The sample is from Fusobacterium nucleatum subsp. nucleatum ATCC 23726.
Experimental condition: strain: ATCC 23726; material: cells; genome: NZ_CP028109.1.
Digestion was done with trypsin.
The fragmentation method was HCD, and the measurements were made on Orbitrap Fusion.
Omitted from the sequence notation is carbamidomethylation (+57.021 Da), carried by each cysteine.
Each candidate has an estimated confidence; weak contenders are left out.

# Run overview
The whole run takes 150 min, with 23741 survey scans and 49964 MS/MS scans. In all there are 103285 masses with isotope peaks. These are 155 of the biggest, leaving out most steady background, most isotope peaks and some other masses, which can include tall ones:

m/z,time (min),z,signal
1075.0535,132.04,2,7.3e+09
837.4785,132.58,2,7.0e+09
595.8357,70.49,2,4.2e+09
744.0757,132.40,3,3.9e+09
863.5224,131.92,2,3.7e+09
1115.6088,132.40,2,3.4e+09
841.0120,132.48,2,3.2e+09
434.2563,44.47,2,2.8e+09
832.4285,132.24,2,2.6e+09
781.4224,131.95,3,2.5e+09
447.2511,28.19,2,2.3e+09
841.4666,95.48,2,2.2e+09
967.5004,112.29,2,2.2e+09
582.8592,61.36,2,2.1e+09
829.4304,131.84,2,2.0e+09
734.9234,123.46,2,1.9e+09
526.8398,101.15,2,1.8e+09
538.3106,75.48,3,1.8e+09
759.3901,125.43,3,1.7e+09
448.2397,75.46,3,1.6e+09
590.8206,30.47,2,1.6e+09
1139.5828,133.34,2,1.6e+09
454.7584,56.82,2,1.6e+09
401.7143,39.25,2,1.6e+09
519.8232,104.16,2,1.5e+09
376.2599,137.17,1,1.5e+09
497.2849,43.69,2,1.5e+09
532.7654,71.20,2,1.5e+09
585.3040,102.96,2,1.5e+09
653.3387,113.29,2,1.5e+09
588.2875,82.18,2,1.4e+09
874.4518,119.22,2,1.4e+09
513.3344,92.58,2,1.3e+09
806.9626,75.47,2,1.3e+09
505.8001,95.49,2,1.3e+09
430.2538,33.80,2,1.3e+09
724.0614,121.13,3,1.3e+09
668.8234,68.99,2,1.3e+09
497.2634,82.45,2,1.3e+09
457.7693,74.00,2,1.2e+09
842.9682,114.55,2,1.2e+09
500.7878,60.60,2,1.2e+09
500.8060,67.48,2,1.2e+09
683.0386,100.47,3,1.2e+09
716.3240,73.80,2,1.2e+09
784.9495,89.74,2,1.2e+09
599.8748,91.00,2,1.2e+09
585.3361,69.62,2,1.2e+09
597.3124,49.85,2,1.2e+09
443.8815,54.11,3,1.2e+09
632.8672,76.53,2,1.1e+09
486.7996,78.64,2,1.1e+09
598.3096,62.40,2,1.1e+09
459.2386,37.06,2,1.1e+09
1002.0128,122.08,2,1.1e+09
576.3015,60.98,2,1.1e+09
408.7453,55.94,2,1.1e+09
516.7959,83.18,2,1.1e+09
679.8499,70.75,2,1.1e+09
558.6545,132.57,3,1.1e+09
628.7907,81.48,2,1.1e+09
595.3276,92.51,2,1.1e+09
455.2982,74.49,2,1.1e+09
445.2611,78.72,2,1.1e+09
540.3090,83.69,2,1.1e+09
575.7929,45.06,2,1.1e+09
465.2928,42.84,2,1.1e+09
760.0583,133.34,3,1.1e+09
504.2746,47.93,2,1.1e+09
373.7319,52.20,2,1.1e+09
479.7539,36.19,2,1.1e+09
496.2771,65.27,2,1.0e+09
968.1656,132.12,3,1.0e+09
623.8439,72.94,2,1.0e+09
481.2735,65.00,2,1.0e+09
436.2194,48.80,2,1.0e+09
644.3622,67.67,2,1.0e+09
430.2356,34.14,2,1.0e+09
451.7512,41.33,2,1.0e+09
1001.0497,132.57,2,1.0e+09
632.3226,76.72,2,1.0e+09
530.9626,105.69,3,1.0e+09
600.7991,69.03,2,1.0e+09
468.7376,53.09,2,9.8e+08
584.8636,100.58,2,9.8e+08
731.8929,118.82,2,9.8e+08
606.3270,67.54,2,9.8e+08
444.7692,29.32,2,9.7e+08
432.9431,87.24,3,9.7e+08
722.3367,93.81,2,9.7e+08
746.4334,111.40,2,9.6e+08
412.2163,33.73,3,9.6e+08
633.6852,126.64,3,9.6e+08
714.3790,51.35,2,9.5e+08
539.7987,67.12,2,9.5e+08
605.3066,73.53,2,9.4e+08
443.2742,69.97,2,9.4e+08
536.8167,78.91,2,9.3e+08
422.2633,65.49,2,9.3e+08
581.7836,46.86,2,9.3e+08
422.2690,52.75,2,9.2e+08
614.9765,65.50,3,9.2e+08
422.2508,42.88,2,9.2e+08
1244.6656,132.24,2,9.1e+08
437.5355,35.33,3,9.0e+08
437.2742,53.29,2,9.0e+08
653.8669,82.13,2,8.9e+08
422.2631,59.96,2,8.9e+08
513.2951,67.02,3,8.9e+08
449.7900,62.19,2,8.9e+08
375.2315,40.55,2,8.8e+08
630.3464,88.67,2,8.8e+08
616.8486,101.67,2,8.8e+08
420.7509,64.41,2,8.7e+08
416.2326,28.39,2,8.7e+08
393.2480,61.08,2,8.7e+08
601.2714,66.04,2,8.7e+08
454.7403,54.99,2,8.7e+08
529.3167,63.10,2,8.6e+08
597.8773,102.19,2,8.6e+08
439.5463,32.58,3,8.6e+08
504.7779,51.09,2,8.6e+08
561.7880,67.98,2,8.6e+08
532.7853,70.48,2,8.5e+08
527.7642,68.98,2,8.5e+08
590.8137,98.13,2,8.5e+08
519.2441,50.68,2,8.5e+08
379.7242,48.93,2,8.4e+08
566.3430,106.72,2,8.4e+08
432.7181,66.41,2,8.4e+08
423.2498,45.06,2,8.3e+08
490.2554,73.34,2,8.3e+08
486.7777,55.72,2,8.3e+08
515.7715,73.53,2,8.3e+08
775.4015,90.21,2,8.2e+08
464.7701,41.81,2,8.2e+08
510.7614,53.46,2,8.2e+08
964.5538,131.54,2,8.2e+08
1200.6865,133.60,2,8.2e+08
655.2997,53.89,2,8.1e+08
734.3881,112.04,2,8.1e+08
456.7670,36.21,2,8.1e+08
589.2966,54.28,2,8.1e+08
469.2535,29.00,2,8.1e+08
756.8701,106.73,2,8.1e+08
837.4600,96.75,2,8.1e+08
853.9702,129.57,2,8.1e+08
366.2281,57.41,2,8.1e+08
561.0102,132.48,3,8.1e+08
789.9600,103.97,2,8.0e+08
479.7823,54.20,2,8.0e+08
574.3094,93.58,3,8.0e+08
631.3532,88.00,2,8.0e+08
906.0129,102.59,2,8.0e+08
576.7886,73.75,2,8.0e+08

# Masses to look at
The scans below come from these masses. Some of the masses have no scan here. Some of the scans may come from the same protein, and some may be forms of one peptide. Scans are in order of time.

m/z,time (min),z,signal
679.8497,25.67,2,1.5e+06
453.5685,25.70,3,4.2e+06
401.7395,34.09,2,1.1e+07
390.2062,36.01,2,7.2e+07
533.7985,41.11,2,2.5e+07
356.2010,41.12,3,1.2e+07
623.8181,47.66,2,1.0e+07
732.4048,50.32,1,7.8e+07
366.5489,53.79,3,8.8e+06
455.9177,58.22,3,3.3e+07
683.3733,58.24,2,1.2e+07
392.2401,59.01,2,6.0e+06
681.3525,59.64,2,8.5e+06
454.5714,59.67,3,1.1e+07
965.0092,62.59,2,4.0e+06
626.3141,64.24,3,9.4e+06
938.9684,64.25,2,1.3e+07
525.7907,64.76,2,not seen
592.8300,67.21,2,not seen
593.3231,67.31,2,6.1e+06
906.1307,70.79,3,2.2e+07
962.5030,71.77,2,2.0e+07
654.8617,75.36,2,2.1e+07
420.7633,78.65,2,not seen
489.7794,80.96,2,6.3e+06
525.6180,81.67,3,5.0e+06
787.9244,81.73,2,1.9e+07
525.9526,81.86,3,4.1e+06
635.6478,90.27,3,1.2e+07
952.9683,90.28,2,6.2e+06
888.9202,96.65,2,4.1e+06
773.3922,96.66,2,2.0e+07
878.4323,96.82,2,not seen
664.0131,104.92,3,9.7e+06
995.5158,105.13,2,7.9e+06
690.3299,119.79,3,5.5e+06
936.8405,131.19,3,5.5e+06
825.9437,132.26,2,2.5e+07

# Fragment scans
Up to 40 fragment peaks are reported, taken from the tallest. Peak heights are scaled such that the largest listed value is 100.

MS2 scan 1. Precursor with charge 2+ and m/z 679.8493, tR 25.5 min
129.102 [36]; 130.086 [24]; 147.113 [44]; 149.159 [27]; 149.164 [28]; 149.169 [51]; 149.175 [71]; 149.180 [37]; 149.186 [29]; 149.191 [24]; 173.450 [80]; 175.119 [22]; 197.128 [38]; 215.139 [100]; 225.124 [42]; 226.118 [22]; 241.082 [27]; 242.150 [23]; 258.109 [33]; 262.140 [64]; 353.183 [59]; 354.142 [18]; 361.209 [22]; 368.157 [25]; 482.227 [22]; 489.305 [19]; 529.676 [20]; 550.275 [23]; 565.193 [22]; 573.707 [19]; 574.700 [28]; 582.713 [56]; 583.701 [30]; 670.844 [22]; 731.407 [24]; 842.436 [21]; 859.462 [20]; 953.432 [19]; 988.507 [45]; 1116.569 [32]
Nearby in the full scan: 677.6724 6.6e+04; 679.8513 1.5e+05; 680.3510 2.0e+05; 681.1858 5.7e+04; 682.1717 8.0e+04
Rank 1: ELQEQQNKVDK
Posterior probability: 99%
Source protein: Chaperone protein ClpB (clpB, Q8RHQ8)
Identified fragments: [(215.14, "a2"), (262.14, "y2"), (353.18, "b3-H2O"), (988.51, "y8"), (147.11, "y1"), (225.12, "b2-H2O"), (129.10, "y1-H2O"), (258.11, "int. QE"), (1116.57, "y9"), (130.09, "y1-NH3"), (731.41, "y6"), (242.15, "int. LQ"), (550.28, "y9-NH3++"), (482.23, "b4-H2O"), (361.21, "y3"), (670.84, "prec-H2O++"), (842.44, "y7-NH3"), (859.46, "y7"), (489.31, "y4")]

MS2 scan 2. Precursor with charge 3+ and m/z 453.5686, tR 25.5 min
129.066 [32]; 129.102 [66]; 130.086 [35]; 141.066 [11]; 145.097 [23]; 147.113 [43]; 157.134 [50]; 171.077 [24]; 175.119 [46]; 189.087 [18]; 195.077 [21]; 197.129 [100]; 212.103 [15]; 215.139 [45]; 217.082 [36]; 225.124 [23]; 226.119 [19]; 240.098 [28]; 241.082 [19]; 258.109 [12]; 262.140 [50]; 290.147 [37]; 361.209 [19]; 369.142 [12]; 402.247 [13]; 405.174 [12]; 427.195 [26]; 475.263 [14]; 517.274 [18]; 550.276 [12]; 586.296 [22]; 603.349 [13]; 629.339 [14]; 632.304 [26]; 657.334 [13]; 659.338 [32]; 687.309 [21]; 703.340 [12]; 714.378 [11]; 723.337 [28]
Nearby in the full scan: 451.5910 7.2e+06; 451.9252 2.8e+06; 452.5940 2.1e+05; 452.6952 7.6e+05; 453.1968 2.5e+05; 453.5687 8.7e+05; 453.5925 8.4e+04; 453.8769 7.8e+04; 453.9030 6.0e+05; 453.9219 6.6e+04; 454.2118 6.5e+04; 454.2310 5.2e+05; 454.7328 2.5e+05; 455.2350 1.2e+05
The same neutral mass as scan 1, at another charge and at about the same time. The peaks in common include scan 1's y1, y2 and y3.
Rank 1: ELQEQQNKVDK
Posterior probability: 90%
Source protein: Chaperone protein ClpB (clpB, Q8RHQ8)
Identified fragments: [(129.10, "y1-H2O"), (262.14, "y2"), (215.14, "a2"), (147.11, "y1"), (130.09, "y1-NH3"), (225.12, "b2-H2O"), (361.21, "y3"), (603.35, "y5"), (550.28, "y9-NH3++"), (714.38, "y6-NH3")]

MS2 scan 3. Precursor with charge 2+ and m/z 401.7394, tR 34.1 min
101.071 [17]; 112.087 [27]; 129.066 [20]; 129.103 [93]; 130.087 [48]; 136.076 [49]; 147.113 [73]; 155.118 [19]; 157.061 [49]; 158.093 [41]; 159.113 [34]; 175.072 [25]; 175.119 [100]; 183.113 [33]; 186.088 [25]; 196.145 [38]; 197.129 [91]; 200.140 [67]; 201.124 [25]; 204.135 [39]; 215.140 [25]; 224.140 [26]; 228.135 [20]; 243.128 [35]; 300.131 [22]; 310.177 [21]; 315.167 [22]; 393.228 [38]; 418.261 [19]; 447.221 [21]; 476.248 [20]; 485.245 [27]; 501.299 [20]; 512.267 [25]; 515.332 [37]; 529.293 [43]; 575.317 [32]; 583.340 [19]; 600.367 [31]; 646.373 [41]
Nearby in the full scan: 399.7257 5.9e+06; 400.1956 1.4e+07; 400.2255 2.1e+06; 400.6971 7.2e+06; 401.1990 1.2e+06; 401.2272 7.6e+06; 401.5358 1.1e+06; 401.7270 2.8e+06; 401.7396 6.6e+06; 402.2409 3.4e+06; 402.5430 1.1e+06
Rank 1: none found

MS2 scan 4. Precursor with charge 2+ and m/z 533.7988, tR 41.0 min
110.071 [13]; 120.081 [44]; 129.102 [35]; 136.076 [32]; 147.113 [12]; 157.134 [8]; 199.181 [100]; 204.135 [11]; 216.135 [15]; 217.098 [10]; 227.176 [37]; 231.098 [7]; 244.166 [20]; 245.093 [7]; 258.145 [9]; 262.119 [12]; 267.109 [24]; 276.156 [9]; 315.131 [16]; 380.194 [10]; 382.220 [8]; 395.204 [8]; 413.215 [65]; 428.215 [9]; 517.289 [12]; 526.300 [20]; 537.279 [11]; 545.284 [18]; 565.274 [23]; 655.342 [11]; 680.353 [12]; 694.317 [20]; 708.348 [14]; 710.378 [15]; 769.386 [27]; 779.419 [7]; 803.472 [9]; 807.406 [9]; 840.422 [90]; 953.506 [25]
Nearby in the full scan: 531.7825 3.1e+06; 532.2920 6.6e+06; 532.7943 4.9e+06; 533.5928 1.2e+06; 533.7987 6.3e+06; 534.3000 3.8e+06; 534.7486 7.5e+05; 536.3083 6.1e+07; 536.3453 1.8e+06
Rank 1: ILANEIHEK
Posterior probability: 99%
Source protein: a variant or close relative of Chaperone protein ClpB (clpB, Q8RHQ8)
Identified fragments: [(199.18, "a2"), (840.42, "y7"), (413.22, "y3"), (227.18, "b2"), (129.10, "y1-H2O"), (769.39, "y6"), (953.51, "y8"), (267.11, "int. HE"), (526.30, "y4"), (315.13, "int. ANE"), (110.07, "imm H"), (147.11, "y1"), (655.34, "y5"), (380.19, "int. EIH"), (428.22, "int. LANE"), (258.15, "y2-H2O"), (276.16, "y2"), (395.20, "y3-H2O")]

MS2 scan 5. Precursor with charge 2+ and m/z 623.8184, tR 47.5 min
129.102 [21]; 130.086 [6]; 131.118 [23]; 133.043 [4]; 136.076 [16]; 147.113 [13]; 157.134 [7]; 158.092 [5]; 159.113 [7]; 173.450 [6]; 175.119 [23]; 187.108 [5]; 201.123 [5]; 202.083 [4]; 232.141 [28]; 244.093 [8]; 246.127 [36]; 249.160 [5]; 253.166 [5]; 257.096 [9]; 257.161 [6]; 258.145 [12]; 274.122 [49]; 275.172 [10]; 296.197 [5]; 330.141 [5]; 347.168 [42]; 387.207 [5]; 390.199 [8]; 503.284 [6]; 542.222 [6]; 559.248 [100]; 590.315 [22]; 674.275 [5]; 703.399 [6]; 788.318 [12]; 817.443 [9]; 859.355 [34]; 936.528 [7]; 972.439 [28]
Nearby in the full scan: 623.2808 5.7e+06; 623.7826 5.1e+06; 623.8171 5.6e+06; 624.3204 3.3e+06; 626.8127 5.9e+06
Rank 1: VSNENISLDQK
Posterior probability: 99%
Source protein: Chaperone protein ClpB (clpB, Q8RHQ8)
Identified fragments: [(590.32, "y5"), (129.10, "y1-H2O"), (147.11, "y1"), (258.15, "y2-NH3"), (275.17, "y2"), (817.44, "y7"), (390.20, "y3"), (159.11, "a2"), (257.16, "y2-H2O"), (130.09, "y1-NH3"), (703.40, "y6"), (503.28, "y4"), (187.11, "b2")]
Looks chimeric with: ICIANDPDGDR [z=2] - y1 175.12, b2 274.12, y3 347.17, b3 387.21, y5 559.25, y6 674.28, y7 788.32, y8 859.36, y9 972.44

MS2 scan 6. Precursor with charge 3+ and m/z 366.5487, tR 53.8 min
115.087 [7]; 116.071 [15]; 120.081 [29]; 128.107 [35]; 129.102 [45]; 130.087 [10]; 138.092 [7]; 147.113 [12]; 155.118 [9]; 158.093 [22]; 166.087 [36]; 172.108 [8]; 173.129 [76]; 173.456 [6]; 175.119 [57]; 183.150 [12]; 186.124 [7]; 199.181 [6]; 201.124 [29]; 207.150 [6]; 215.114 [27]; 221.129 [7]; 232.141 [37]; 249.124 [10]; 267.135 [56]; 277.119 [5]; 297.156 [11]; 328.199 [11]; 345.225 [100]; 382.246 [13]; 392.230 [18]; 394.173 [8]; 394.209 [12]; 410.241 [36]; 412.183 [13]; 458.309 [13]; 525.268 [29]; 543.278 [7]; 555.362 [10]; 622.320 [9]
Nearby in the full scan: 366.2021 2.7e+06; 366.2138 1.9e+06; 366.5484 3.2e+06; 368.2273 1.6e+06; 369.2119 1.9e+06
Rank 1: EGKIDPIIGR
Posterior probability: 99%
Source protein: Chaperone protein ClpB (clpB, Q8RHQ8)
Identified fragments: [(345.23, "y3"), (175.12, "y1"), (232.14, "y2"), (410.24, "b4-H2O"), (525.27, "b5-H2O"), (215.11, "y2-NH3"), (158.09, "y1-NH3"), (458.31, "y4"), (297.16, "b3-H2O"), (328.20, "y3-NH3"), (555.36, "y5"), (622.32, "b6-H2O"), (543.28, "b5"), (186.12, "int. GK")]

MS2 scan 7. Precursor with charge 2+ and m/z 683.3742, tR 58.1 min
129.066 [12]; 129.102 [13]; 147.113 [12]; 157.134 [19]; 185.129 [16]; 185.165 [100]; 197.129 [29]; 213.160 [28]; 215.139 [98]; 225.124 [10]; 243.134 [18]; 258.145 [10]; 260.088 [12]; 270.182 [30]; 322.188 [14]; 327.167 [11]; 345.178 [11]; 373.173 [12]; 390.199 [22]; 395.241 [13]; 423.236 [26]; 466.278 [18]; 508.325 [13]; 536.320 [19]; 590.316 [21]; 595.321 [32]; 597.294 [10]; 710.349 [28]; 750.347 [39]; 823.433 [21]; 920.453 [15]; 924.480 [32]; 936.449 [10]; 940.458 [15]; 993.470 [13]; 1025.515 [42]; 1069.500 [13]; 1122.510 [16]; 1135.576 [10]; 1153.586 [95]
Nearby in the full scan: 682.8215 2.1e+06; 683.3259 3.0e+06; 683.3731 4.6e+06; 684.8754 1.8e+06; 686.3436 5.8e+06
Rank 1: VIGATTIDEYRK
Posterior probability: 99%
Source protein: Chaperone protein ClpB (clpB, Q8RHQ8)
Identified fragments: [(185.17, "a2"), (215.14, "int. TI"), (1153.59, "y10"), (924.48, "y7"), (595.32, "y4"), (270.18, "b3"), (197.13, "int. TI-H2O"), (710.35, "y5"), (213.16, "b2"), (823.43, "y6"), (466.28, "y3"), (129.10, "y1-H2O"), (129.07, "int. GA"), (147.11, "y1"), (1135.58, "y10-H2O")]

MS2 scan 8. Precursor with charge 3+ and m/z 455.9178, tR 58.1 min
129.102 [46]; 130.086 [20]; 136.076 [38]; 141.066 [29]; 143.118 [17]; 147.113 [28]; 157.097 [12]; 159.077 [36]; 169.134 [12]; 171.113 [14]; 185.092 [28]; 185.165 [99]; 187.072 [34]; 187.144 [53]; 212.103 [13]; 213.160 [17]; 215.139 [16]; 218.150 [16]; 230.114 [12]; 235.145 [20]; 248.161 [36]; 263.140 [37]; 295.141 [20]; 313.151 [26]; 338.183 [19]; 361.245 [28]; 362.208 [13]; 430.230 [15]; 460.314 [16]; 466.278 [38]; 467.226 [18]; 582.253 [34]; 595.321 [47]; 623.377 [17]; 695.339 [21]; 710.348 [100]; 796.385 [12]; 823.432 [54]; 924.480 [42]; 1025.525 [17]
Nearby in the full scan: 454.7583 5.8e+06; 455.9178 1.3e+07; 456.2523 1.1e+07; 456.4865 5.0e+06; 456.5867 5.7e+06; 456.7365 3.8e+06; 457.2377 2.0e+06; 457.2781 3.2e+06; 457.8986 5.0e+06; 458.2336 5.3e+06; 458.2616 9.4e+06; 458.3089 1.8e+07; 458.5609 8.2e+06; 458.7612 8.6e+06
The same neutral mass as scan 7, in a different charge state and at about the same time. Shared peaks include that scan's b2, y1, y3, y4, y5, y6 and y7.
Rank 1: VIGATTIDEYRK
Posterior probability: 99%
Source protein: Chaperone protein ClpB (clpB, Q8RHQ8)
Identified fragments: [(710.35, "y5"), (185.17, "a2"), (823.43, "y6"), (187.14, "int. TI-CO"), (595.32, "y4"), (129.10, "y1-H2O"), (924.48, "y7"), (466.28, "y3"), (136.08, "imm Y"), (147.11, "y1"), (130.09, "y1-NH3"), (213.16, "b2"), (143.12, "int. IG-CO"), (1025.53, "y8"), (215.14, "int. TI"), (171.11, "int. IG"), (212.10, "int. GAT-H2O"), (230.11, "int. GAT")]

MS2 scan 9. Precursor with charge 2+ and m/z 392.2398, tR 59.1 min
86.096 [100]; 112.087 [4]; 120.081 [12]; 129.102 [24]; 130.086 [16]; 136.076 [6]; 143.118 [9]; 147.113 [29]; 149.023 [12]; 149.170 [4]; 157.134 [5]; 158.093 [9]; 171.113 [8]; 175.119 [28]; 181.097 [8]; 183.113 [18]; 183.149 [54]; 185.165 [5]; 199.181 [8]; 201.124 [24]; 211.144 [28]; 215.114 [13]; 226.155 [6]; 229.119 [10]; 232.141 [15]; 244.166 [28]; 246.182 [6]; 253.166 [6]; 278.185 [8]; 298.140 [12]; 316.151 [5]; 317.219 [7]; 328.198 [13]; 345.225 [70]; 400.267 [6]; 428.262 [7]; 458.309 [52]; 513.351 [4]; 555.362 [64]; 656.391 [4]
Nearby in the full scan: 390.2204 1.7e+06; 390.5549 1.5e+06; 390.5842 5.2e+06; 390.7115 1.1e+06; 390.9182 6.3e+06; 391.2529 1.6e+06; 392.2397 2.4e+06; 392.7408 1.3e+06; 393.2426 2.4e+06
Compared with scan 6, this peptide measures about 314.16 Da lighter. The peaks in common include scan 6's y1, y2, y3, y4 and y5. Moved by the same mass: scan 6's b5 to 229.12 (b2 here).
Rank 1: IDPIIGR
Posterior probability: 99%
Source protein: Chaperone protein ClpB (clpB, Q8RHQ8)
Identified fragments: [(86.10, "imm L/I"), (345.23, "y3"), (555.36, "y5"), (183.15, "int. PI-CO"), (458.31, "y4"), (211.14, "int. PI"), (175.12, "y1"), (201.12, "a2"), (232.14, "y2"), (215.11, "y2-NH3"), (328.20, "y3-NH3"), (229.12, "b2"), (143.12, "int. IG-CO"), (158.09, "y1-NH3"), (278.19, "y5++"), (171.11, "int. IG"), (112.09, "imm R-NH3")]

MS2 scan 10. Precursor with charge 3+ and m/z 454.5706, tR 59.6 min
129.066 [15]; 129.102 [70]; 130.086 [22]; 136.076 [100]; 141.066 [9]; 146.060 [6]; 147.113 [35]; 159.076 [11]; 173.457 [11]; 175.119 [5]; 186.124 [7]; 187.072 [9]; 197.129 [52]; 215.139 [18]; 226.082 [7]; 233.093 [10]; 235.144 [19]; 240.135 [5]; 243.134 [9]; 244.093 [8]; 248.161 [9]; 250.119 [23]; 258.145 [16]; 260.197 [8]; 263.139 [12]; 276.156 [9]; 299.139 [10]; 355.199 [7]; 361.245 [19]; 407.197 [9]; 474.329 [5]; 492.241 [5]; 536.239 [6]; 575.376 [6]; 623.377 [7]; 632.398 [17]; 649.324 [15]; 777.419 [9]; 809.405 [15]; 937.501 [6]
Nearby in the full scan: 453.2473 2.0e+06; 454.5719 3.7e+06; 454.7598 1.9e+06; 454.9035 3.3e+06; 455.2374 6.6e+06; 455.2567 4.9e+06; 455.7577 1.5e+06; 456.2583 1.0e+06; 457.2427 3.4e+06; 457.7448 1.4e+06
Rank 1: EIENVKLEMEK
Posterior probability: 99%
Source protein: Chaperone protein ClpB (clpB, Q8RHQ8)
Identified fragments: [(129.10, "y1-H2O"), (147.11, "y1"), (130.09, "y1-NH3"), (215.14, "a2"), (258.15, "y2-H2O"), (649.32, "y5"), (777.42, "y6"), (243.13, "b2"), (407.20, "y3"), (276.16, "y2"), (536.24, "y4"), (937.50, "b8-H2O")]
Looks chimeric with: NYGTITLK [z=2] - y2 260.20, y3 361.25, y4 474.33, y5 575.38, y6 632.40

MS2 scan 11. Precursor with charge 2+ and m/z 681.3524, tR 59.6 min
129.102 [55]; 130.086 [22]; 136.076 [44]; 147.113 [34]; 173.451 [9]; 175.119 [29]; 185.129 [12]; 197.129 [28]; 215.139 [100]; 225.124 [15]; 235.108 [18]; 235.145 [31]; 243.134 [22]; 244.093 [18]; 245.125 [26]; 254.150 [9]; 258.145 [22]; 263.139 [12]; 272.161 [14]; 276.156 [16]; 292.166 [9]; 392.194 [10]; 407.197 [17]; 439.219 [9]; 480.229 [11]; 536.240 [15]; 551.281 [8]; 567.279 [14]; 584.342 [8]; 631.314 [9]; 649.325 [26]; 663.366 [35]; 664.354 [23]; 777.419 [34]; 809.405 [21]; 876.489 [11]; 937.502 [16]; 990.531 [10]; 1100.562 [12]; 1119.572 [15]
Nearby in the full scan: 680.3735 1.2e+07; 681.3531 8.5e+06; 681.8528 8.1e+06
Same neutral mass as scan 10, at another charge and at about the same time. The peaks in common include that scan's b2, y1, y2, y3, y4, y5 and y6.
Rank 1: EIENVKLEMEK
Posterior probability: 99%
Source protein: Chaperone protein ClpB (clpB, Q8RHQ8)
Identified fragments: [(215.14, "a2"), (129.10, "y1-H2O"), (147.11, "y1"), (777.42, "y6"), (649.33, "y5"), (243.13, "b2"), (130.09, "y1-NH3"), (258.15, "y2-H2O"), (244.09, "int. EN"), (407.20, "y3"), (937.50, "b8-H2O"), (276.16, "y2"), (1119.57, "y9"), (225.12, "b2-H2O"), (536.24, "y4"), (567.28, "b5-H2O"), (876.49, "y7"), (990.53, "y8"), (631.31, "y5-H2O"), (551.28, "y9-H2O++")]

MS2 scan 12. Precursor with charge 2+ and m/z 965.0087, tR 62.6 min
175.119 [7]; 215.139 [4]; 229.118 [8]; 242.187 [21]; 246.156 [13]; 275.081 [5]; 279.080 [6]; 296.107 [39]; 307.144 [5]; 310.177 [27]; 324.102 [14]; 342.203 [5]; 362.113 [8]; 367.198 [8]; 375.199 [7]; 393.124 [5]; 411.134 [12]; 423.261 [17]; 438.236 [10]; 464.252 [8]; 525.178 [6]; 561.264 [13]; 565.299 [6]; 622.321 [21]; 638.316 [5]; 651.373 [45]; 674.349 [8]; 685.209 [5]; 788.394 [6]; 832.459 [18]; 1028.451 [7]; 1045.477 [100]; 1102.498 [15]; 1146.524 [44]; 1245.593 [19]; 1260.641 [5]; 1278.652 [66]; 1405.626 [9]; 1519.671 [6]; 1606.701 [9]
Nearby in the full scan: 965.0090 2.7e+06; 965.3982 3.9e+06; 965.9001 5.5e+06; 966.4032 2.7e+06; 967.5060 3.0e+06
Rank 1: no peptide assigned
A peptide near this m/z would explain some peaks: CYSNCVTPCNLGEEAR [z=2] - y1 175.12, y2 246.16, b2 324.10, y3 375.20, b3 411.13, b4 525.18, y5 561.26, y6 674.35, b5 685.21, y7 788.39, y9 1045.48, y10 1146.52, y11 1245.59, y12 1405.63, y13 1519.67, y14 1606.70

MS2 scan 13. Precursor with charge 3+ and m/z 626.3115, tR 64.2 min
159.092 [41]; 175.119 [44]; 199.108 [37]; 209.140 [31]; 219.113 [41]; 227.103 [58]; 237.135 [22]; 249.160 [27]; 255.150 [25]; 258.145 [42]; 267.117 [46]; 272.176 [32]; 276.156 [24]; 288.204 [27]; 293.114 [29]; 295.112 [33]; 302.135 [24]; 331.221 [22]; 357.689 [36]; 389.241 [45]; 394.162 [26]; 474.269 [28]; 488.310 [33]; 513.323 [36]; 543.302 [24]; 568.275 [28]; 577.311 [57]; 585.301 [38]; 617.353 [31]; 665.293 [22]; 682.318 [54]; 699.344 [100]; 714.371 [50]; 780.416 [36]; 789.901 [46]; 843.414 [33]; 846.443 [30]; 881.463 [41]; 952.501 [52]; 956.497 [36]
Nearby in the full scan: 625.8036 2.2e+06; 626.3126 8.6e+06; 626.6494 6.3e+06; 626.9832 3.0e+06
Rank 1: KVDNQNPEATYEVLEK
Posterior probability: 90%
Source protein: Chaperone protein ClpB (clpB, Q8RHQ8)
Identified fragments: [(699.34, "b6"), (682.32, "b6-NH3"), (952.50, "y8"), (389.24, "y3"), (258.15, "y2-H2O"), (881.46, "y7"), (585.30, "b5"), (780.42, "y6"), (488.31, "y4"), (617.35, "y5"), (568.28, "b5-NH3"), (394.16, "int. TYE"), (302.14, "int. EAT"), (276.16, "y2")]

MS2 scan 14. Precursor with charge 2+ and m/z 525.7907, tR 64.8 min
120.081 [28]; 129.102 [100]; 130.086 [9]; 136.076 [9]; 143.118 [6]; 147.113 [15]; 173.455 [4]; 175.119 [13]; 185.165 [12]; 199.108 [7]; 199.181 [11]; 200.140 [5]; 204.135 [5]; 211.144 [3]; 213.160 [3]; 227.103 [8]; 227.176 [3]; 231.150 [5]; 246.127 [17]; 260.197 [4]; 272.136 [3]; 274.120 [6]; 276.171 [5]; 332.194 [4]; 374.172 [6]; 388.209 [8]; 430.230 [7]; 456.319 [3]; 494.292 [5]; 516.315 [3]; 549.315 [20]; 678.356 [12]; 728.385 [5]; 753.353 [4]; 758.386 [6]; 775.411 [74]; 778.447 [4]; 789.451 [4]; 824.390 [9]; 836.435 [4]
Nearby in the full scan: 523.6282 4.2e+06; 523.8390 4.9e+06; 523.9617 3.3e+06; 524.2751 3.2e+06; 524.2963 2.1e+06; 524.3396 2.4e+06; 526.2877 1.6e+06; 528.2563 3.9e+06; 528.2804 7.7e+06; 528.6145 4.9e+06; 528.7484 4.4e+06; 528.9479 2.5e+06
Rank 1: FKPEFLNR
Posterior probability: 95%
Source protein: Chaperone protein ClpB (clpB, Q8RHQ8)
Identified fragments: [(775.41, "y6"), (120.08, "imm F"), (549.32, "y4"), (175.12, "y1"), (678.36, "y5"), (388.21, "y6++"), (374.17, "int. PEF"), (758.39, "y6-NH3"), (276.17, "b2"), (272.14, "y2-NH3")]

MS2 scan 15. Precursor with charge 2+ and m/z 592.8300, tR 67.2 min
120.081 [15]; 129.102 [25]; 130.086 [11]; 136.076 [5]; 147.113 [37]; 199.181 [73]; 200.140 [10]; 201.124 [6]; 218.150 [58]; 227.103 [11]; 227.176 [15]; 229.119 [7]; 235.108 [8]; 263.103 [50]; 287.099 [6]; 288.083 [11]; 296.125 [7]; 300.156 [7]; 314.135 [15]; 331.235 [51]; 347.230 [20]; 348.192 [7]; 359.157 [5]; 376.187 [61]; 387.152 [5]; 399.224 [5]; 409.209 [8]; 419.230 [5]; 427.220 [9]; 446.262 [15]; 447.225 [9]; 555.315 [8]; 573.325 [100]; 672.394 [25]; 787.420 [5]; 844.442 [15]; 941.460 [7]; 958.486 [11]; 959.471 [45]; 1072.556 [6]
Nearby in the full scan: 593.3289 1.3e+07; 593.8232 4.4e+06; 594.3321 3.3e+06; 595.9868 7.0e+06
Rank 1: ILNGDVPESLK
Posterior probability: 99%
Source protein: Chaperone protein ClpB (clpB, Q8RHQ8)
Identified fragments: [(573.33, "y5"), (199.18, "a2"), (147.11, "y1"), (129.10, "y1-H2O"), (672.39, "y6"), (347.23, "y3"), (844.44, "y8"), (314.14, "int. PES"), (227.18, "b2"), (227.10, "int. PE"), (130.09, "y1-NH3"), (958.49, "y9"), (427.22, "int. PESL"), (555.32, "y5-H2O"), (296.13, "int. PES-H2O"), (941.46, "y9-NH3"), (201.12, "int. SL"), (287.10, "int. NGD"), (787.42, "y7")]

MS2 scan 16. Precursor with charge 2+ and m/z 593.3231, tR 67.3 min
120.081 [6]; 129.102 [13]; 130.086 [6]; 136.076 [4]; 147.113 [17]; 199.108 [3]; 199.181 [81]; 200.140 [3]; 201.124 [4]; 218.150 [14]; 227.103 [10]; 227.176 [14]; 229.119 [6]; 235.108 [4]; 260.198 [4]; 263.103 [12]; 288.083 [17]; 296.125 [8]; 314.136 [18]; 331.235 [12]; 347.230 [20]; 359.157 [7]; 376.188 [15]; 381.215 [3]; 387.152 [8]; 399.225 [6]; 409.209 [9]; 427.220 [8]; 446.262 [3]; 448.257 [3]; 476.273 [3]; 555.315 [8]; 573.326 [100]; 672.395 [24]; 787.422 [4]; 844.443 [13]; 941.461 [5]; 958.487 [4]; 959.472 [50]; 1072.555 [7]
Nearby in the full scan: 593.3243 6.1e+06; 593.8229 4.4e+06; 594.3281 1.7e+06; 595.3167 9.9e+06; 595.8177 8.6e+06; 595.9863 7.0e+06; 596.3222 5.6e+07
Compared with scan 15, the neutral mass is about 0.99 Da heavier. Recurring here: scan 15's b2, y1, y3, y5, y6, y7 and y8. Shifted by that mass: that scan's y9 to 959.47.
Rank 1: ILN(deam)GDVPESLK
Posterior probability: 99%
Source protein: Chaperone protein ClpB (clpB, Q8RHQ8)
Identified fragments: [(573.33, "y5"), (199.18, "a2"), (959.47, "y9"), (672.40, "y6"), (347.23, "y3"), (314.14, "int. PES"), (288.08, "int. N(deam)GD"), (147.11, "y1"), (227.18, "b2"), (844.44, "y8"), (129.10, "y1-H2O"), (227.10, "int. PE"), (555.32, "y5-H2O"), (427.22, "int. PESL"), (387.15, "int. N(deam)GDV"), (296.13, "int. PES-H2O"), (1072.56, "y10"), (130.09, "y1-NH3"), (229.12, "int. LN(deam)"), (399.23, "b4"), (941.46, "y9-H2O"), (787.42, "y7"), (201.12, "int. SL"), (260.20, "y2"), (476.27, "y4"), (199.11, "int. PE-CO"), (381.22, "b4-H2O")]

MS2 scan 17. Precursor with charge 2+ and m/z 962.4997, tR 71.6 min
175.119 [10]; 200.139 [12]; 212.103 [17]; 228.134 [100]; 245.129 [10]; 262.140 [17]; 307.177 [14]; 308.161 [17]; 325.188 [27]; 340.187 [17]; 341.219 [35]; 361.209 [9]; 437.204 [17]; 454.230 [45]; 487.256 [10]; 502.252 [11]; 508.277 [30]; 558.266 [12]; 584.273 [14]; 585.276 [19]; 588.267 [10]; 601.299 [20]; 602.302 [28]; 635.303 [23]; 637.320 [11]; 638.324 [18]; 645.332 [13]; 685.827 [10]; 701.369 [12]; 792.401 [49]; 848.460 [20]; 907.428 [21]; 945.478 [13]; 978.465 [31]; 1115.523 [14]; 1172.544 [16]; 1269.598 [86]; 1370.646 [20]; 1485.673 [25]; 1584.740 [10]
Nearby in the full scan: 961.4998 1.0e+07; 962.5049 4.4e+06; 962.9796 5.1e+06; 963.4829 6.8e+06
Rank 1: unassigned

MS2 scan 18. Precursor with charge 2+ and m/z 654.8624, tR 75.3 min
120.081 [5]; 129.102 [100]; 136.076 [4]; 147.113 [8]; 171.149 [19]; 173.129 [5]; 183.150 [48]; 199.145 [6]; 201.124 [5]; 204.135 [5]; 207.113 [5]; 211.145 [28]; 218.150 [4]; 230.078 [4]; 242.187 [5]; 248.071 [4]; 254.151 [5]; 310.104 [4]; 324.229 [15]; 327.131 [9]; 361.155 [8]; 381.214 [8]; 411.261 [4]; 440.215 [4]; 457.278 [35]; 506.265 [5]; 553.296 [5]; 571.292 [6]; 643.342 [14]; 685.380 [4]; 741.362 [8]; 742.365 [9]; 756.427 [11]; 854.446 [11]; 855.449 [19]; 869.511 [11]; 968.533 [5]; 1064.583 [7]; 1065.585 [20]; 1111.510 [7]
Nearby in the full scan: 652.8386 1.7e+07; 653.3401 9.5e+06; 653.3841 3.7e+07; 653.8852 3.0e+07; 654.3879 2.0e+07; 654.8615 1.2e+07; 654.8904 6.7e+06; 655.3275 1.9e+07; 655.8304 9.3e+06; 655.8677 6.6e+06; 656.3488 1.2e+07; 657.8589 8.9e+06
Rank 1: NDPILIGEPGVGK
Posterior probability: 99%
Source protein: Chaperone protein ClpB (clpB, Q8RHQ8)
Identified fragments: [(129.10, "y1-H2O"), (457.28, "y5"), (324.23, "int. PIL"), (643.34, "y7"), (869.51, "y9"), (756.43, "y8"), (327.13, "b3"), (147.11, "y1"), (254.15, "int. PGV"), (204.14, "y2"), (553.30, "b5"), (440.22, "b4"), (230.08, "b2"), (310.10, "b3-NH3")]
Looks chimeric with: IKPILSCIYAK [z=2] - y2 218.15, b2 242.19, y3 381.21, y6 741.36, y7 854.45, y9 1064.58

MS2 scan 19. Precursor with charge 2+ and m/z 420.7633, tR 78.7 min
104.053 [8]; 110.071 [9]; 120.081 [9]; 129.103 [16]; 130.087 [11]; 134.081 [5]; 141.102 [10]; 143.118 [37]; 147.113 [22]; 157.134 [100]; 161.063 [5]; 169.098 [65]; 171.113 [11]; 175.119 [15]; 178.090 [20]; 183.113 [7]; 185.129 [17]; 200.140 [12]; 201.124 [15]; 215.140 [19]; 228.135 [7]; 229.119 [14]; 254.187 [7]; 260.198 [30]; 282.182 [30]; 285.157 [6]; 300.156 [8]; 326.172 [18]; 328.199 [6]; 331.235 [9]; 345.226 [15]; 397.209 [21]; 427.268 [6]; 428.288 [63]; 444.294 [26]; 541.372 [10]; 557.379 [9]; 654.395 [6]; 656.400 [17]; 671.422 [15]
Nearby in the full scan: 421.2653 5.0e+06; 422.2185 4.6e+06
Rank 1: ALDLPAIK
Posterior probability: 99%
Source protein: Chaperone protein ClpB (clpB, Q8RHQ8)
Identified fragments: [(157.13, "a2"), (428.29, "y4"), (260.20, "y2"), (282.18, "int. LPA"), (147.11, "y1"), (397.21, "int. DLPA"), (326.17, "int. DLP"), (185.13, "b2"), (656.40, "y6"), (129.10, "y1-H2O"), (130.09, "y1-NH3"), (541.37, "y5"), (331.24, "y3"), (300.16, "b3")]
Looks chimeric with: GLNIVGLR [z=2] - b2 171.11, y1 175.12, b3 285.16, y3 345.23, y4 444.29, y5 557.38, y6 671.42

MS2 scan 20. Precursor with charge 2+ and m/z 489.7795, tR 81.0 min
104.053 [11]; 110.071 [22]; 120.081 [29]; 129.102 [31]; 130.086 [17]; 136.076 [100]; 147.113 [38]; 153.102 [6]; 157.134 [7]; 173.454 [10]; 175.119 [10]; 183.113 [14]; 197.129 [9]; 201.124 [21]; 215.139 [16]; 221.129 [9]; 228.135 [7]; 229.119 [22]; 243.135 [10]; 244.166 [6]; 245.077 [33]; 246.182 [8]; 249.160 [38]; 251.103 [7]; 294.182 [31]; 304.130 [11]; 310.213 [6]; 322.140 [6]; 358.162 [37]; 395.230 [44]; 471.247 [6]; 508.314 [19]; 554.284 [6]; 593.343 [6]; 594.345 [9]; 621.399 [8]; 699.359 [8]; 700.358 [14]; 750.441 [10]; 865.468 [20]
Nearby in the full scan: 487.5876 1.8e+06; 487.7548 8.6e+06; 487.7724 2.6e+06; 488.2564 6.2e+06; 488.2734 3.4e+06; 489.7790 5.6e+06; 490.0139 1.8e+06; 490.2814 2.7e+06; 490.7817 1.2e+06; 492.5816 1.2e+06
Rank 1: IDEIITFK
Posterior probability: 99%
Source protein: Chaperone protein ClpB (clpB, Q8RHQ8)
Identified fragments: [(395.23, "y3"), (147.11, "y1"), (358.16, "b3"), (245.08, "int. DE"), (294.18, "y2"), (129.10, "y1-H2O"), (120.08, "imm F"), (229.12, "b2"), (201.12, "a2"), (865.47, "y7"), (508.31, "y4"), (130.09, "y1-NH3"), (215.14, "int. IT"), (750.44, "y6"), (243.14, "int. EI"), (197.13, "int. IT-H2O"), (621.40, "y5"), (471.25, "b4")]

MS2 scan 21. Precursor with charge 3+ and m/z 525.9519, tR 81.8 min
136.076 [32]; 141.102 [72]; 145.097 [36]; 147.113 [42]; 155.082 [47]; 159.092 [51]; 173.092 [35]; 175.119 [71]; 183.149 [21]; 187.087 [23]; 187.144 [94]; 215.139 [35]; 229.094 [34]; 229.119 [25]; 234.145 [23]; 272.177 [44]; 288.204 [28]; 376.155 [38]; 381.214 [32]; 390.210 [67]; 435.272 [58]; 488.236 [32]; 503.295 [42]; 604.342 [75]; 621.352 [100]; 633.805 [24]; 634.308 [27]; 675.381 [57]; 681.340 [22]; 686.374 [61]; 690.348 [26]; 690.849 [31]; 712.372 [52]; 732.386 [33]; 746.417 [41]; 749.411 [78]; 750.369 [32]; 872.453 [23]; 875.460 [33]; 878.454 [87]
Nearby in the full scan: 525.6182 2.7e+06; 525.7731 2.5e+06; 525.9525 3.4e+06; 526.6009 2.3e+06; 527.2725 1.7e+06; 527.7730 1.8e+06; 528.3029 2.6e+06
Rank 1: ITDTGIVEAATLSQR with an M+1 precursor
Posterior probability: 99%
Source protein: a variant or close relative of Chaperone protein ClpB (clpB, Q8RHQ8)
Identified fragments: [(187.14, "a2"), (604.34, "y5"), (175.12, "y1"), (390.21, "y3"), (675.38, "y6"), (503.30, "y4"), (746.42, "y7"), (215.14, "b2"), (875.46, "y8"), (488.24, "b5")]

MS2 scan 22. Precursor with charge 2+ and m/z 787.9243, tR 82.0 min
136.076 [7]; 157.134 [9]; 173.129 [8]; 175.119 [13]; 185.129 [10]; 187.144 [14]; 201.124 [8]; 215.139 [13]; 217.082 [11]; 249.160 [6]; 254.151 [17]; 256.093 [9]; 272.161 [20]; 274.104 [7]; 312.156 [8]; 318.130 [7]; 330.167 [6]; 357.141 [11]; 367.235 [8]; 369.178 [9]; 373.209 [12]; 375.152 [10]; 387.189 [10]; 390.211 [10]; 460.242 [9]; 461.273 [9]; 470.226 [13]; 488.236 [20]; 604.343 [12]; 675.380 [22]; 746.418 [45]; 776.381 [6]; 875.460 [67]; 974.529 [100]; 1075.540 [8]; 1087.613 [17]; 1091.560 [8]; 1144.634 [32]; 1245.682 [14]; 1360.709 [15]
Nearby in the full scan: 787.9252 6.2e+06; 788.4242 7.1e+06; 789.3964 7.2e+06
Rank 1: ITDTGIVEAATLSQR
Posterior probability: 99%
Source protein: a variant or close relative of Chaperone protein ClpB (clpB, Q8RHQ8)
Identified fragments: [(974.53, "y9"), (875.46, "y8"), (746.42, "y7"), (1144.63, "y11"), (675.38, "y6"), (272.16, "int. TGI"), (488.24, "b5"), (1087.61, "y10"), (254.15, "int. TGI-H2O"), (1360.71, "y13"), (187.14, "a2"), (1245.68, "y12"), (175.12, "y1"), (215.14, "b2"), (470.23, "b5-H2O"), (604.34, "y5"), (373.21, "int. ATLS"), (217.08, "int. TD"), (390.21, "y3"), (375.15, "int. TDTG"), (387.19, "int. DTGI"), (460.24, "a5"), (256.09, "int. DTG-H2O"), (312.16, "b3-H2O"), (173.13, "int. LS-CO"), (201.12, "int. LS"), (274.10, "int. DTG"), (318.13, "int. TDT"), (330.17, "b3")]

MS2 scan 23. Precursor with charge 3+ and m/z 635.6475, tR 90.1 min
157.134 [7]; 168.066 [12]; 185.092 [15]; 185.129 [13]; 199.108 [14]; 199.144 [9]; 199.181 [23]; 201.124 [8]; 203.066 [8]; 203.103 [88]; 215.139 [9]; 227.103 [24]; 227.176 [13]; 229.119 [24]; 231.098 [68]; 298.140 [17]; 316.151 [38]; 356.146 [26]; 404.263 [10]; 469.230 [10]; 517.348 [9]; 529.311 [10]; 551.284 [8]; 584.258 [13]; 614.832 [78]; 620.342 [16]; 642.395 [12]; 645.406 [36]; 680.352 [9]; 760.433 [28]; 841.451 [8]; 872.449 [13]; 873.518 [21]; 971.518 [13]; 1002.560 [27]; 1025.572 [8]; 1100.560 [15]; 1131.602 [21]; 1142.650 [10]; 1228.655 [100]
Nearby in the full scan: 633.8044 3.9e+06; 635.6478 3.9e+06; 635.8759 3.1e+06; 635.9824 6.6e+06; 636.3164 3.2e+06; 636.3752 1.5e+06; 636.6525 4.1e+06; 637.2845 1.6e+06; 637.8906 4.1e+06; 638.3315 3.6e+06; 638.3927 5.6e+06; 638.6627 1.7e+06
Rank 1: TEIDSMPEELDQLTRK
Posterior probability: 99%
Source protein: Chaperone protein ClpB (clpB, Q8RHQ8)
Identified fragments: [(1228.66, "y10"), (203.10, "a2"), (614.83, "y10++"), (231.10, "b2"), (316.15, "int. IDS"), (645.41, "y5"), (760.43, "y6"), (1002.56, "y8"), (356.15, "int. PEE"), (227.10, "int. PE"), (229.12, "int. ID"), (873.52, "y7"), (1131.60, "y9"), (298.14, "int. IDS-H2O"), (199.11, "int. PE-CO"), (584.26, "int. PEELD"), (469.23, "int. PEEL"), (404.26, "y3"), (680.35, "y11++"), (215.14, "int. LT"), (517.35, "y4"), (201.12, "int. ID-CO"), (203.07, "int. DS")]
Looks chimeric with: IAIVDDLPGVTR [z=2] - b2 185.13, y5 529.31, y6 642.40, y8 872.45, y9 971.52

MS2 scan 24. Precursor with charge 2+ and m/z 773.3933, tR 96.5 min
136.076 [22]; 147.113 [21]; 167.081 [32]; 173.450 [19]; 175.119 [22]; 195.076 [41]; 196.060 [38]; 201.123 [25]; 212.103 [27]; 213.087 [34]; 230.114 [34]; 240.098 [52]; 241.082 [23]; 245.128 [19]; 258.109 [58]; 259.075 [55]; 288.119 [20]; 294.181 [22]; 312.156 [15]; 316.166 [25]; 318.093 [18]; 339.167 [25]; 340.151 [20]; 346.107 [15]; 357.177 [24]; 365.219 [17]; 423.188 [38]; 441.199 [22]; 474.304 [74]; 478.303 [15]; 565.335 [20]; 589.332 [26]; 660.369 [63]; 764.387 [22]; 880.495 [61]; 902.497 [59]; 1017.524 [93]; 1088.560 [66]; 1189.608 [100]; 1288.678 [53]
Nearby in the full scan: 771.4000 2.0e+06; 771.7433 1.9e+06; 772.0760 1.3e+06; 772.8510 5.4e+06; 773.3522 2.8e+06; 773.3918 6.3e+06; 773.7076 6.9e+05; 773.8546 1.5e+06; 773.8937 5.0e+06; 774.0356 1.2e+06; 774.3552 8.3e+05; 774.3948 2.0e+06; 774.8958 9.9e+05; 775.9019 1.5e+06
Rank 1: QEVTADEIADIVSR
Posterior probability: 99%
Source protein: Chaperone protein ClpB (clpB, Q8RHQ8)
Identified fragments: [(1189.61, "y11"), (1017.52, "y9"), (474.30, "y4"), (1088.56, "y10"), (660.37, "y6"), (902.50, "y8"), (258.11, "b2"), (1288.68, "y12"), (240.10, "b2-H2O"), (230.11, "a2"), (589.33, "y5"), (201.12, "int. VT"), (339.17, "b3-H2O"), (357.18, "b3"), (241.08, "b2-NH3"), (175.12, "y1"), (441.20, "b4-NH3"), (764.39, "prec-H2O++"), (340.15, "b3-NH3"), (288.12, "int. TAD"), (245.13, "y2-NH3")]
Looks chimeric with: EM(ox)SDDAPFASLAFK [z=2] - y1 147.11, y2 294.18, y3 365.22, y4 478.30, y5 565.34, y8 880.50

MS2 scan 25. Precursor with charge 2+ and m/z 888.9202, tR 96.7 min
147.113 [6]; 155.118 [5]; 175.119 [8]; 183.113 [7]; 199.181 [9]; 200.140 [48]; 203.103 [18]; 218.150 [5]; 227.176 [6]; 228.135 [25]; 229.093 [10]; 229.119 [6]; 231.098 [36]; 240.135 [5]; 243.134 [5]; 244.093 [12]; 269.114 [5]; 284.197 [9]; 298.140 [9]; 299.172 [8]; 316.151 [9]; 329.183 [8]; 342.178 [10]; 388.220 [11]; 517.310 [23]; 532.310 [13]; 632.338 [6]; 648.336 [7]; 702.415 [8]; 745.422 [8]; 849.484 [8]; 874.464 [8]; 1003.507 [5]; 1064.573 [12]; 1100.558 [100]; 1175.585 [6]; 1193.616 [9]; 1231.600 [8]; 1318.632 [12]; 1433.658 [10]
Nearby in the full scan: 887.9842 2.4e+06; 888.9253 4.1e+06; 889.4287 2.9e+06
Relative to scan 23, the neutral mass is about 128.09 Da lighter. Shared peaks include scan 23's b2. Moved by the same mass: scan 23's y5 to 517.31 (y4 here), y6 to 632.34 (y5 here), y7 to 745.42 (y6 here), y8 to 874.46 (y7 here), y9 to 1003.51 (y8 here).
Rank 1: TEIDSMPEELDQLTR
Posterior probability: 99%
Source protein: Chaperone protein ClpB (clpB, Q8RHQ8)
Identified fragments: [(1100.56, "y9"), (231.10, "b2"), (517.31, "y4"), (203.10, "a2"), (244.09, "int. DQ"), (1318.63, "y11"), (1433.66, "y12"), (298.14, "int. IDS-H2O"), (316.15, "int. IDS"), (874.46, "y7"), (1231.60, "y10"), (175.12, "y1"), (745.42, "y6"), (632.34, "y5"), (229.12, "int. ID"), (1003.51, "y8"), (243.13, "int. EI")]
Looks chimeric with: NIANGIEGSAFGISNLAK [z=2] - y1 147.11, y2 218.15, b2 228.14, b3 299.17, y5 532.31, y7 702.42, y8 849.48, y11 1064.57, y12 1193.62

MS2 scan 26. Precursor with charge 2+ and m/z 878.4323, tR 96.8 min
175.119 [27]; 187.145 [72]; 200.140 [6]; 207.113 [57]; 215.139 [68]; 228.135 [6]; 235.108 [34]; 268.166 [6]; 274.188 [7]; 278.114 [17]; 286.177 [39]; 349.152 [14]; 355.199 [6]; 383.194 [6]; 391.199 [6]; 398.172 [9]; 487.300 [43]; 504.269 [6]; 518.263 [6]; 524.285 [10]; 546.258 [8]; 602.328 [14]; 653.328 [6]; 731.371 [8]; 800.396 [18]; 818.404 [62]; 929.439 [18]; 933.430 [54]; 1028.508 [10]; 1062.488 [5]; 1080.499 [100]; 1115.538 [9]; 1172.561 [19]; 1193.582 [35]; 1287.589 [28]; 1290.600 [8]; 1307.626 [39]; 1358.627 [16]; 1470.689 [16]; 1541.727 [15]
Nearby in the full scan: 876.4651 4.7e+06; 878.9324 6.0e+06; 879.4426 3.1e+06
Rank 1: TLAYNLFDSEDNVVR
Posterior probability: 99%
Source protein: Chaperone protein ClpB (clpB, Q8RHQ8)
Identified fragments: [(1080.50, "y9"), (187.15, "a2"), (215.14, "b2"), (818.40, "y7"), (207.11, "int. AY-CO"), (933.43, "y8"), (487.30, "y4"), (286.18, "b3"), (1307.63, "y11"), (1193.58, "y10"), (235.11, "int. AY"), (175.12, "y1"), (800.40, "y7-H2O"), (278.11, "int. YN"), (1470.69, "y12"), (1541.73, "y13"), (602.33, "y5"), (349.15, "int. AYN"), (1290.60, "y11-NH3"), (731.37, "y6"), (546.26, "b5-NH3"), (274.19, "y2"), (200.14, "int. NL-CO"), (268.17, "b3-H2O"), (228.14, "int. NL"), (391.20, "int. YNL"), (1062.49, "y9-H2O")]

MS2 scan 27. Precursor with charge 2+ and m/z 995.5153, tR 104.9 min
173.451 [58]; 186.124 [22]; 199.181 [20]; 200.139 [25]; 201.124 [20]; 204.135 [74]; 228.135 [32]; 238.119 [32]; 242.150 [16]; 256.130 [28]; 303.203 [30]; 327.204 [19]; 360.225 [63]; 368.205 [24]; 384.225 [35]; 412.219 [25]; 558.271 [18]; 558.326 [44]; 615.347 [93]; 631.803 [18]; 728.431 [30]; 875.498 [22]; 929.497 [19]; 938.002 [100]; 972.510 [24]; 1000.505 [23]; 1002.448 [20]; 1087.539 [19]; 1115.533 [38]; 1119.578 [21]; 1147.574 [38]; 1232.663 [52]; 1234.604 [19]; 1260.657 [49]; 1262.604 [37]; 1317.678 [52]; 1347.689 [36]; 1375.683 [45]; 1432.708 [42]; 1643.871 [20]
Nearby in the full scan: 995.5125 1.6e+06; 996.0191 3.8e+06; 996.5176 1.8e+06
Rank 1: DPNRPMGSFIFLGPTGVGK
Posterior probability: 99%
Source protein: Chaperone protein ClpB (clpB, Q8RHQ8)
Identified fragments: [(938.00, "y18++"), (615.35, "y7"), (204.14, "y2"), (360.23, "y4"), (1375.68, "b12"), (558.33, "y6"), (1432.71, "b13"), (1115.53, "b10"), (1262.60, "b11"), (1347.69, "a12"), (238.12, "int. GPT-H2O"), (303.20, "y3"), (728.43, "y8"), (256.13, "int. GPT"), (412.22, "int. PTGVG"), (368.21, "int. PNR"), (875.50, "y9"), (186.12, "y2-H2O"), (1002.45, "b9"), (1234.60, "a11"), (1087.54, "a10"), (929.50, "y18-NH3++"), (631.80, "b11++"), (558.27, "b10++")]

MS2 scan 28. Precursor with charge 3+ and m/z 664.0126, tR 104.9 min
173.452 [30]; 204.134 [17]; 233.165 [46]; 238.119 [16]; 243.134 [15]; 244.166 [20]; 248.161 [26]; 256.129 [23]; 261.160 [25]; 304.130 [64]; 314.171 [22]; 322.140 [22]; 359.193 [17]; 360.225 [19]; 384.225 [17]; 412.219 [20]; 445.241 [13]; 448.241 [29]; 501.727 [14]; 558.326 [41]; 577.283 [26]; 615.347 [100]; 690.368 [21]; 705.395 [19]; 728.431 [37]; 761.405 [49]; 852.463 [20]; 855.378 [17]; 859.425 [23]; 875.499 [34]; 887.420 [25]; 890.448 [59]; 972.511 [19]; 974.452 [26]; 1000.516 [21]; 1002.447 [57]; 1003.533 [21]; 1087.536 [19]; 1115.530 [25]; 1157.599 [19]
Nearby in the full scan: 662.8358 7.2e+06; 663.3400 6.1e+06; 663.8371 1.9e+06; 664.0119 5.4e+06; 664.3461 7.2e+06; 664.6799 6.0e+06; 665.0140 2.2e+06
Same neutral mass as scan 27, at another charge and at about the same time. The peaks in common include scan 27's b9, b10, y2, y4, y6, y7, y8 and y9.
Rank 1: DPNRPMGSFIFLGPTGVGK
Posterior probability: 90%
Source protein: Chaperone protein ClpB (clpB, Q8RHQ8)
Identified fragments: [(615.35, "y7"), (1002.45, "b9"), (558.33, "y6"), (728.43, "y8"), (875.50, "y9"), (974.45, "a9"), (1115.53, "b10"), (256.13, "int. GPT"), (412.22, "int. PTGVG"), (1087.54, "a10"), (360.23, "y4"), (855.38, "b8"), (204.13, "y2"), (238.12, "int. GPT-H2O"), (501.73, "b9++")]

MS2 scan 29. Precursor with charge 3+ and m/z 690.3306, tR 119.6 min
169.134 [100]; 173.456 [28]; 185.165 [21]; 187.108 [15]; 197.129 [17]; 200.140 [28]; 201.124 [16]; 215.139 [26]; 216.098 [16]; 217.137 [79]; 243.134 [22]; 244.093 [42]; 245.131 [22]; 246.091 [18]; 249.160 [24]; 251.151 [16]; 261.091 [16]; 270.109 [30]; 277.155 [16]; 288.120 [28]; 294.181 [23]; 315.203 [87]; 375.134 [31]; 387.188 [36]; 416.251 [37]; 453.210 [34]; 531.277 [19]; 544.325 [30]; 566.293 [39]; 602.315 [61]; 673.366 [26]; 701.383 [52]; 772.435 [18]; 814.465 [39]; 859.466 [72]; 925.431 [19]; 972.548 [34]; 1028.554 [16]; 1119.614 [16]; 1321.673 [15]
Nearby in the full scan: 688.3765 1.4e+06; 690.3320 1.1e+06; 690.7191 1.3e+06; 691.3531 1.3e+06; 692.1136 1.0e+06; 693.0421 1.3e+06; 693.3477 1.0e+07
Rank 1: IMNEMEDSFLSVEHIFK
Posterior probability: 99%
Source protein: Chaperone protein ClpB (clpB, Q8RHQ8)
Identified fragments: [(217.14, "a2"), (859.47, "y7"), (972.55, "y8"), (453.21, "int. SVEH"), (375.13, "int. MNE"), (544.33, "y4"), (673.37, "y5"), (294.18, "y2"), (245.13, "b2"), (772.44, "y6"), (1119.61, "y9"), (277.16, "y2-NH3"), (1321.67, "y11")]

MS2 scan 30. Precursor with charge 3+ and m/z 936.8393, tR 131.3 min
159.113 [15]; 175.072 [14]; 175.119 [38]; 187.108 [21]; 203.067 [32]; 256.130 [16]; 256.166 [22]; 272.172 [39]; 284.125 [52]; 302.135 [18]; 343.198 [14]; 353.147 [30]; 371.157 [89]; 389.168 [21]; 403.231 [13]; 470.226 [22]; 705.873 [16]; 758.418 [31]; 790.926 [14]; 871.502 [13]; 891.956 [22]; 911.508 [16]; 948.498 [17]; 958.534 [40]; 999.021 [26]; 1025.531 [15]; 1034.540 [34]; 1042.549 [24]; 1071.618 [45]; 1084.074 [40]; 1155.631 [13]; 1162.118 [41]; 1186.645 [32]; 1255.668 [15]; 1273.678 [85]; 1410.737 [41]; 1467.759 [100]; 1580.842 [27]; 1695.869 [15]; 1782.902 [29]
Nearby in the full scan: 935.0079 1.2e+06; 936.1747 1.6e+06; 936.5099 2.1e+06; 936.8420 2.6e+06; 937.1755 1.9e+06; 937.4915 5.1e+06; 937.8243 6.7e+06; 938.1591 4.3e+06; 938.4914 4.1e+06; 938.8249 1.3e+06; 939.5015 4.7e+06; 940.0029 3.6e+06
Rank 1: GN(deam)MQQSIKPEALALGLLMQNNGLIPR with an M+1 precursor
Posterior probability: 25%
Other possibilities: GNMQQSIKPEALALGLLMQNNGLIPR with an M+2 precursor [20%]; GNMQQ(deam)SIKPEALALGLLMQNNGLIPR with an M+1 precursor [5%]
Source protein: Chaperone protein ClpB (clpB, Q8RHQ8), if the peptide is right
Identified fragments, assuming the first: [(272.17, "y2"), (175.12, "y1"), (1042.55, "y9"), (911.51, "y8"), (1025.53, "y9-NH3"), (1155.63, "y10")]

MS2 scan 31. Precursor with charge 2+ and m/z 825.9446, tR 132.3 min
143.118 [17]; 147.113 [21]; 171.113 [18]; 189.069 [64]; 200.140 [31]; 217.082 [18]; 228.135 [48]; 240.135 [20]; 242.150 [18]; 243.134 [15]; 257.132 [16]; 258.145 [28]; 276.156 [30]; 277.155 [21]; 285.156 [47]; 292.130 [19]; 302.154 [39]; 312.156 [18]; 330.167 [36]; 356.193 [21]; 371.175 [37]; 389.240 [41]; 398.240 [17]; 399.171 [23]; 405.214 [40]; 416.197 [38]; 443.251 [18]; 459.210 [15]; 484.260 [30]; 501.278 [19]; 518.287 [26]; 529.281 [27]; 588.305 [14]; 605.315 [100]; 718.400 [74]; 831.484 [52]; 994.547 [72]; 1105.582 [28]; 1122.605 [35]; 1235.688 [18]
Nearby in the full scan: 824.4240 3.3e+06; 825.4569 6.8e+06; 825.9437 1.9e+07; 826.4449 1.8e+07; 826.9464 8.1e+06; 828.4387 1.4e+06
Rank 1: MGLNLQYIISELEK
Posterior probability: 99%
Source protein: Chaperone protein ClpB (clpB, Q8RHQ8)
Identified fragments: [(605.32, "y5"), (718.40, "y6"), (994.55, "y8"), (189.07, "b2"), (831.48, "y7"), (228.14, "int. LN"), (285.16, "int. GLN"), (389.24, "y3"), (405.21, "int. LQY"), (302.15, "b3"), (416.20, "b4"), (330.17, "int. ISE"), (1122.61, "y9"), (200.14, "int. LN-CO"), (276.16, "y2"), (258.15, "y2-H2O"), (1105.58, "y9-NH3"), (529.28, "b5"), (518.29, "y4"), (399.17, "b4-NH3"), (147.11, "y1"), (277.16, "int. YI"), (356.19, "int. NLQ"), (292.13, "int. QY"), (217.08, "int. SE"), (312.16, "int. ISE-H2O"), (242.15, "int. LQ"), (443.25, "int. IISE"), (171.11, "int. GL"), (1235.69, "y10"), (143.12, "int. GL-CO"), (398.24, "int. GLNL"), (243.13, "int. EL"), (459.21, "int. SELE")]

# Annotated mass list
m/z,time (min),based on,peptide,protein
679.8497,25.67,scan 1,ELQEQQNKVDK,clpB
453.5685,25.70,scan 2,ELQEQQNKVDK,clpB
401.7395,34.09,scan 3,not assigned,-
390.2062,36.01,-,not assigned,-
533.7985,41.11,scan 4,ILANEIHEK,a variant or close relative of clpB
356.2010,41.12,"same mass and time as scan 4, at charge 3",ILANEIHEK,a variant or close relative of clpB
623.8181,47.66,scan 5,VSNENISLDQK,clpB
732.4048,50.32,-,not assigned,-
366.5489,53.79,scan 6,EGKIDPIIGR,clpB
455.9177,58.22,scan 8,VIGATTIDEYRK,clpB
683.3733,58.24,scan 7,VIGATTIDEYRK,clpB
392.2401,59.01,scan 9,IDPIIGR,clpB
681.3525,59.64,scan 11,EIENVKLEMEK,clpB
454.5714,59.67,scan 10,EIENVKLEMEK,clpB
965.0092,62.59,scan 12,not assigned,-
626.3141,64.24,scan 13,KVDNQNPEATYEVLEK,clpB
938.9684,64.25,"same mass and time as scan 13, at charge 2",KVDNQNPEATYEVLEK,clpB
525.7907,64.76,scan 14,FKPEFLNR,clpB
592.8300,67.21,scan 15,ILNGDVPESLK,clpB
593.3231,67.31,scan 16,ILN(deam)GDVPESLK,clpB
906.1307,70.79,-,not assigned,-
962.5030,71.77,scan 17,not assigned,-
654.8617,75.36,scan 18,NDPILIGEPGVGK,clpB
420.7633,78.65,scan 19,ALDLPAIK,clpB
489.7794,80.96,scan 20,IDEIITFK,clpB
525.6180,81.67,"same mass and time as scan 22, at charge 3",ITDTGIVEAATLSQR,a variant or close relative of clpB
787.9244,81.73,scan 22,ITDTGIVEAATLSQR,a variant or close relative of clpB
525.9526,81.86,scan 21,ITDTGIVEAATLSQR with an M+1 precursor,a variant or close relative of clpB
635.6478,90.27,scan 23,TEIDSMPEELDQLTRK,clpB
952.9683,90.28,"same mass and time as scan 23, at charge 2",TEIDSMPEELDQLTRK,clpB
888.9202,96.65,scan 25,TEIDSMPEELDQLTR,clpB
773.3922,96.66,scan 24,QEVTADEIADIVSR,clpB
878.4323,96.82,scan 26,TLAYNLFDSEDNVVR,clpB
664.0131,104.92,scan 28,DPNRPMGSFIFLGPTGVGK,clpB
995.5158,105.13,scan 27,DPNRPMGSFIFLGPTGVGK,clpB
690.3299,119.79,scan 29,IMNEMEDSFLSVEHIFK,clpB
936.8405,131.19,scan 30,GN(deam)MQQSIKPEALALGLLMQNNGLIPR with an M+1 precursor (only a guess),"clpB, if the peptide is right"
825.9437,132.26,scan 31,MGLNLQYIISELEK,clpB

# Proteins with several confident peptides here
- Scans 1, 2, 4, 5, 6, 7, 8, 9, 10, 11, 13, 14, 15, 16, 18, 19, 20, 21, 22, 23, 24, 25, 26, 27, 28, 29 and 31: 21 peptides of Chaperone protein ClpB (clpB, Q8RHQ8) or of its close relatives. Scan 30 may belong here too.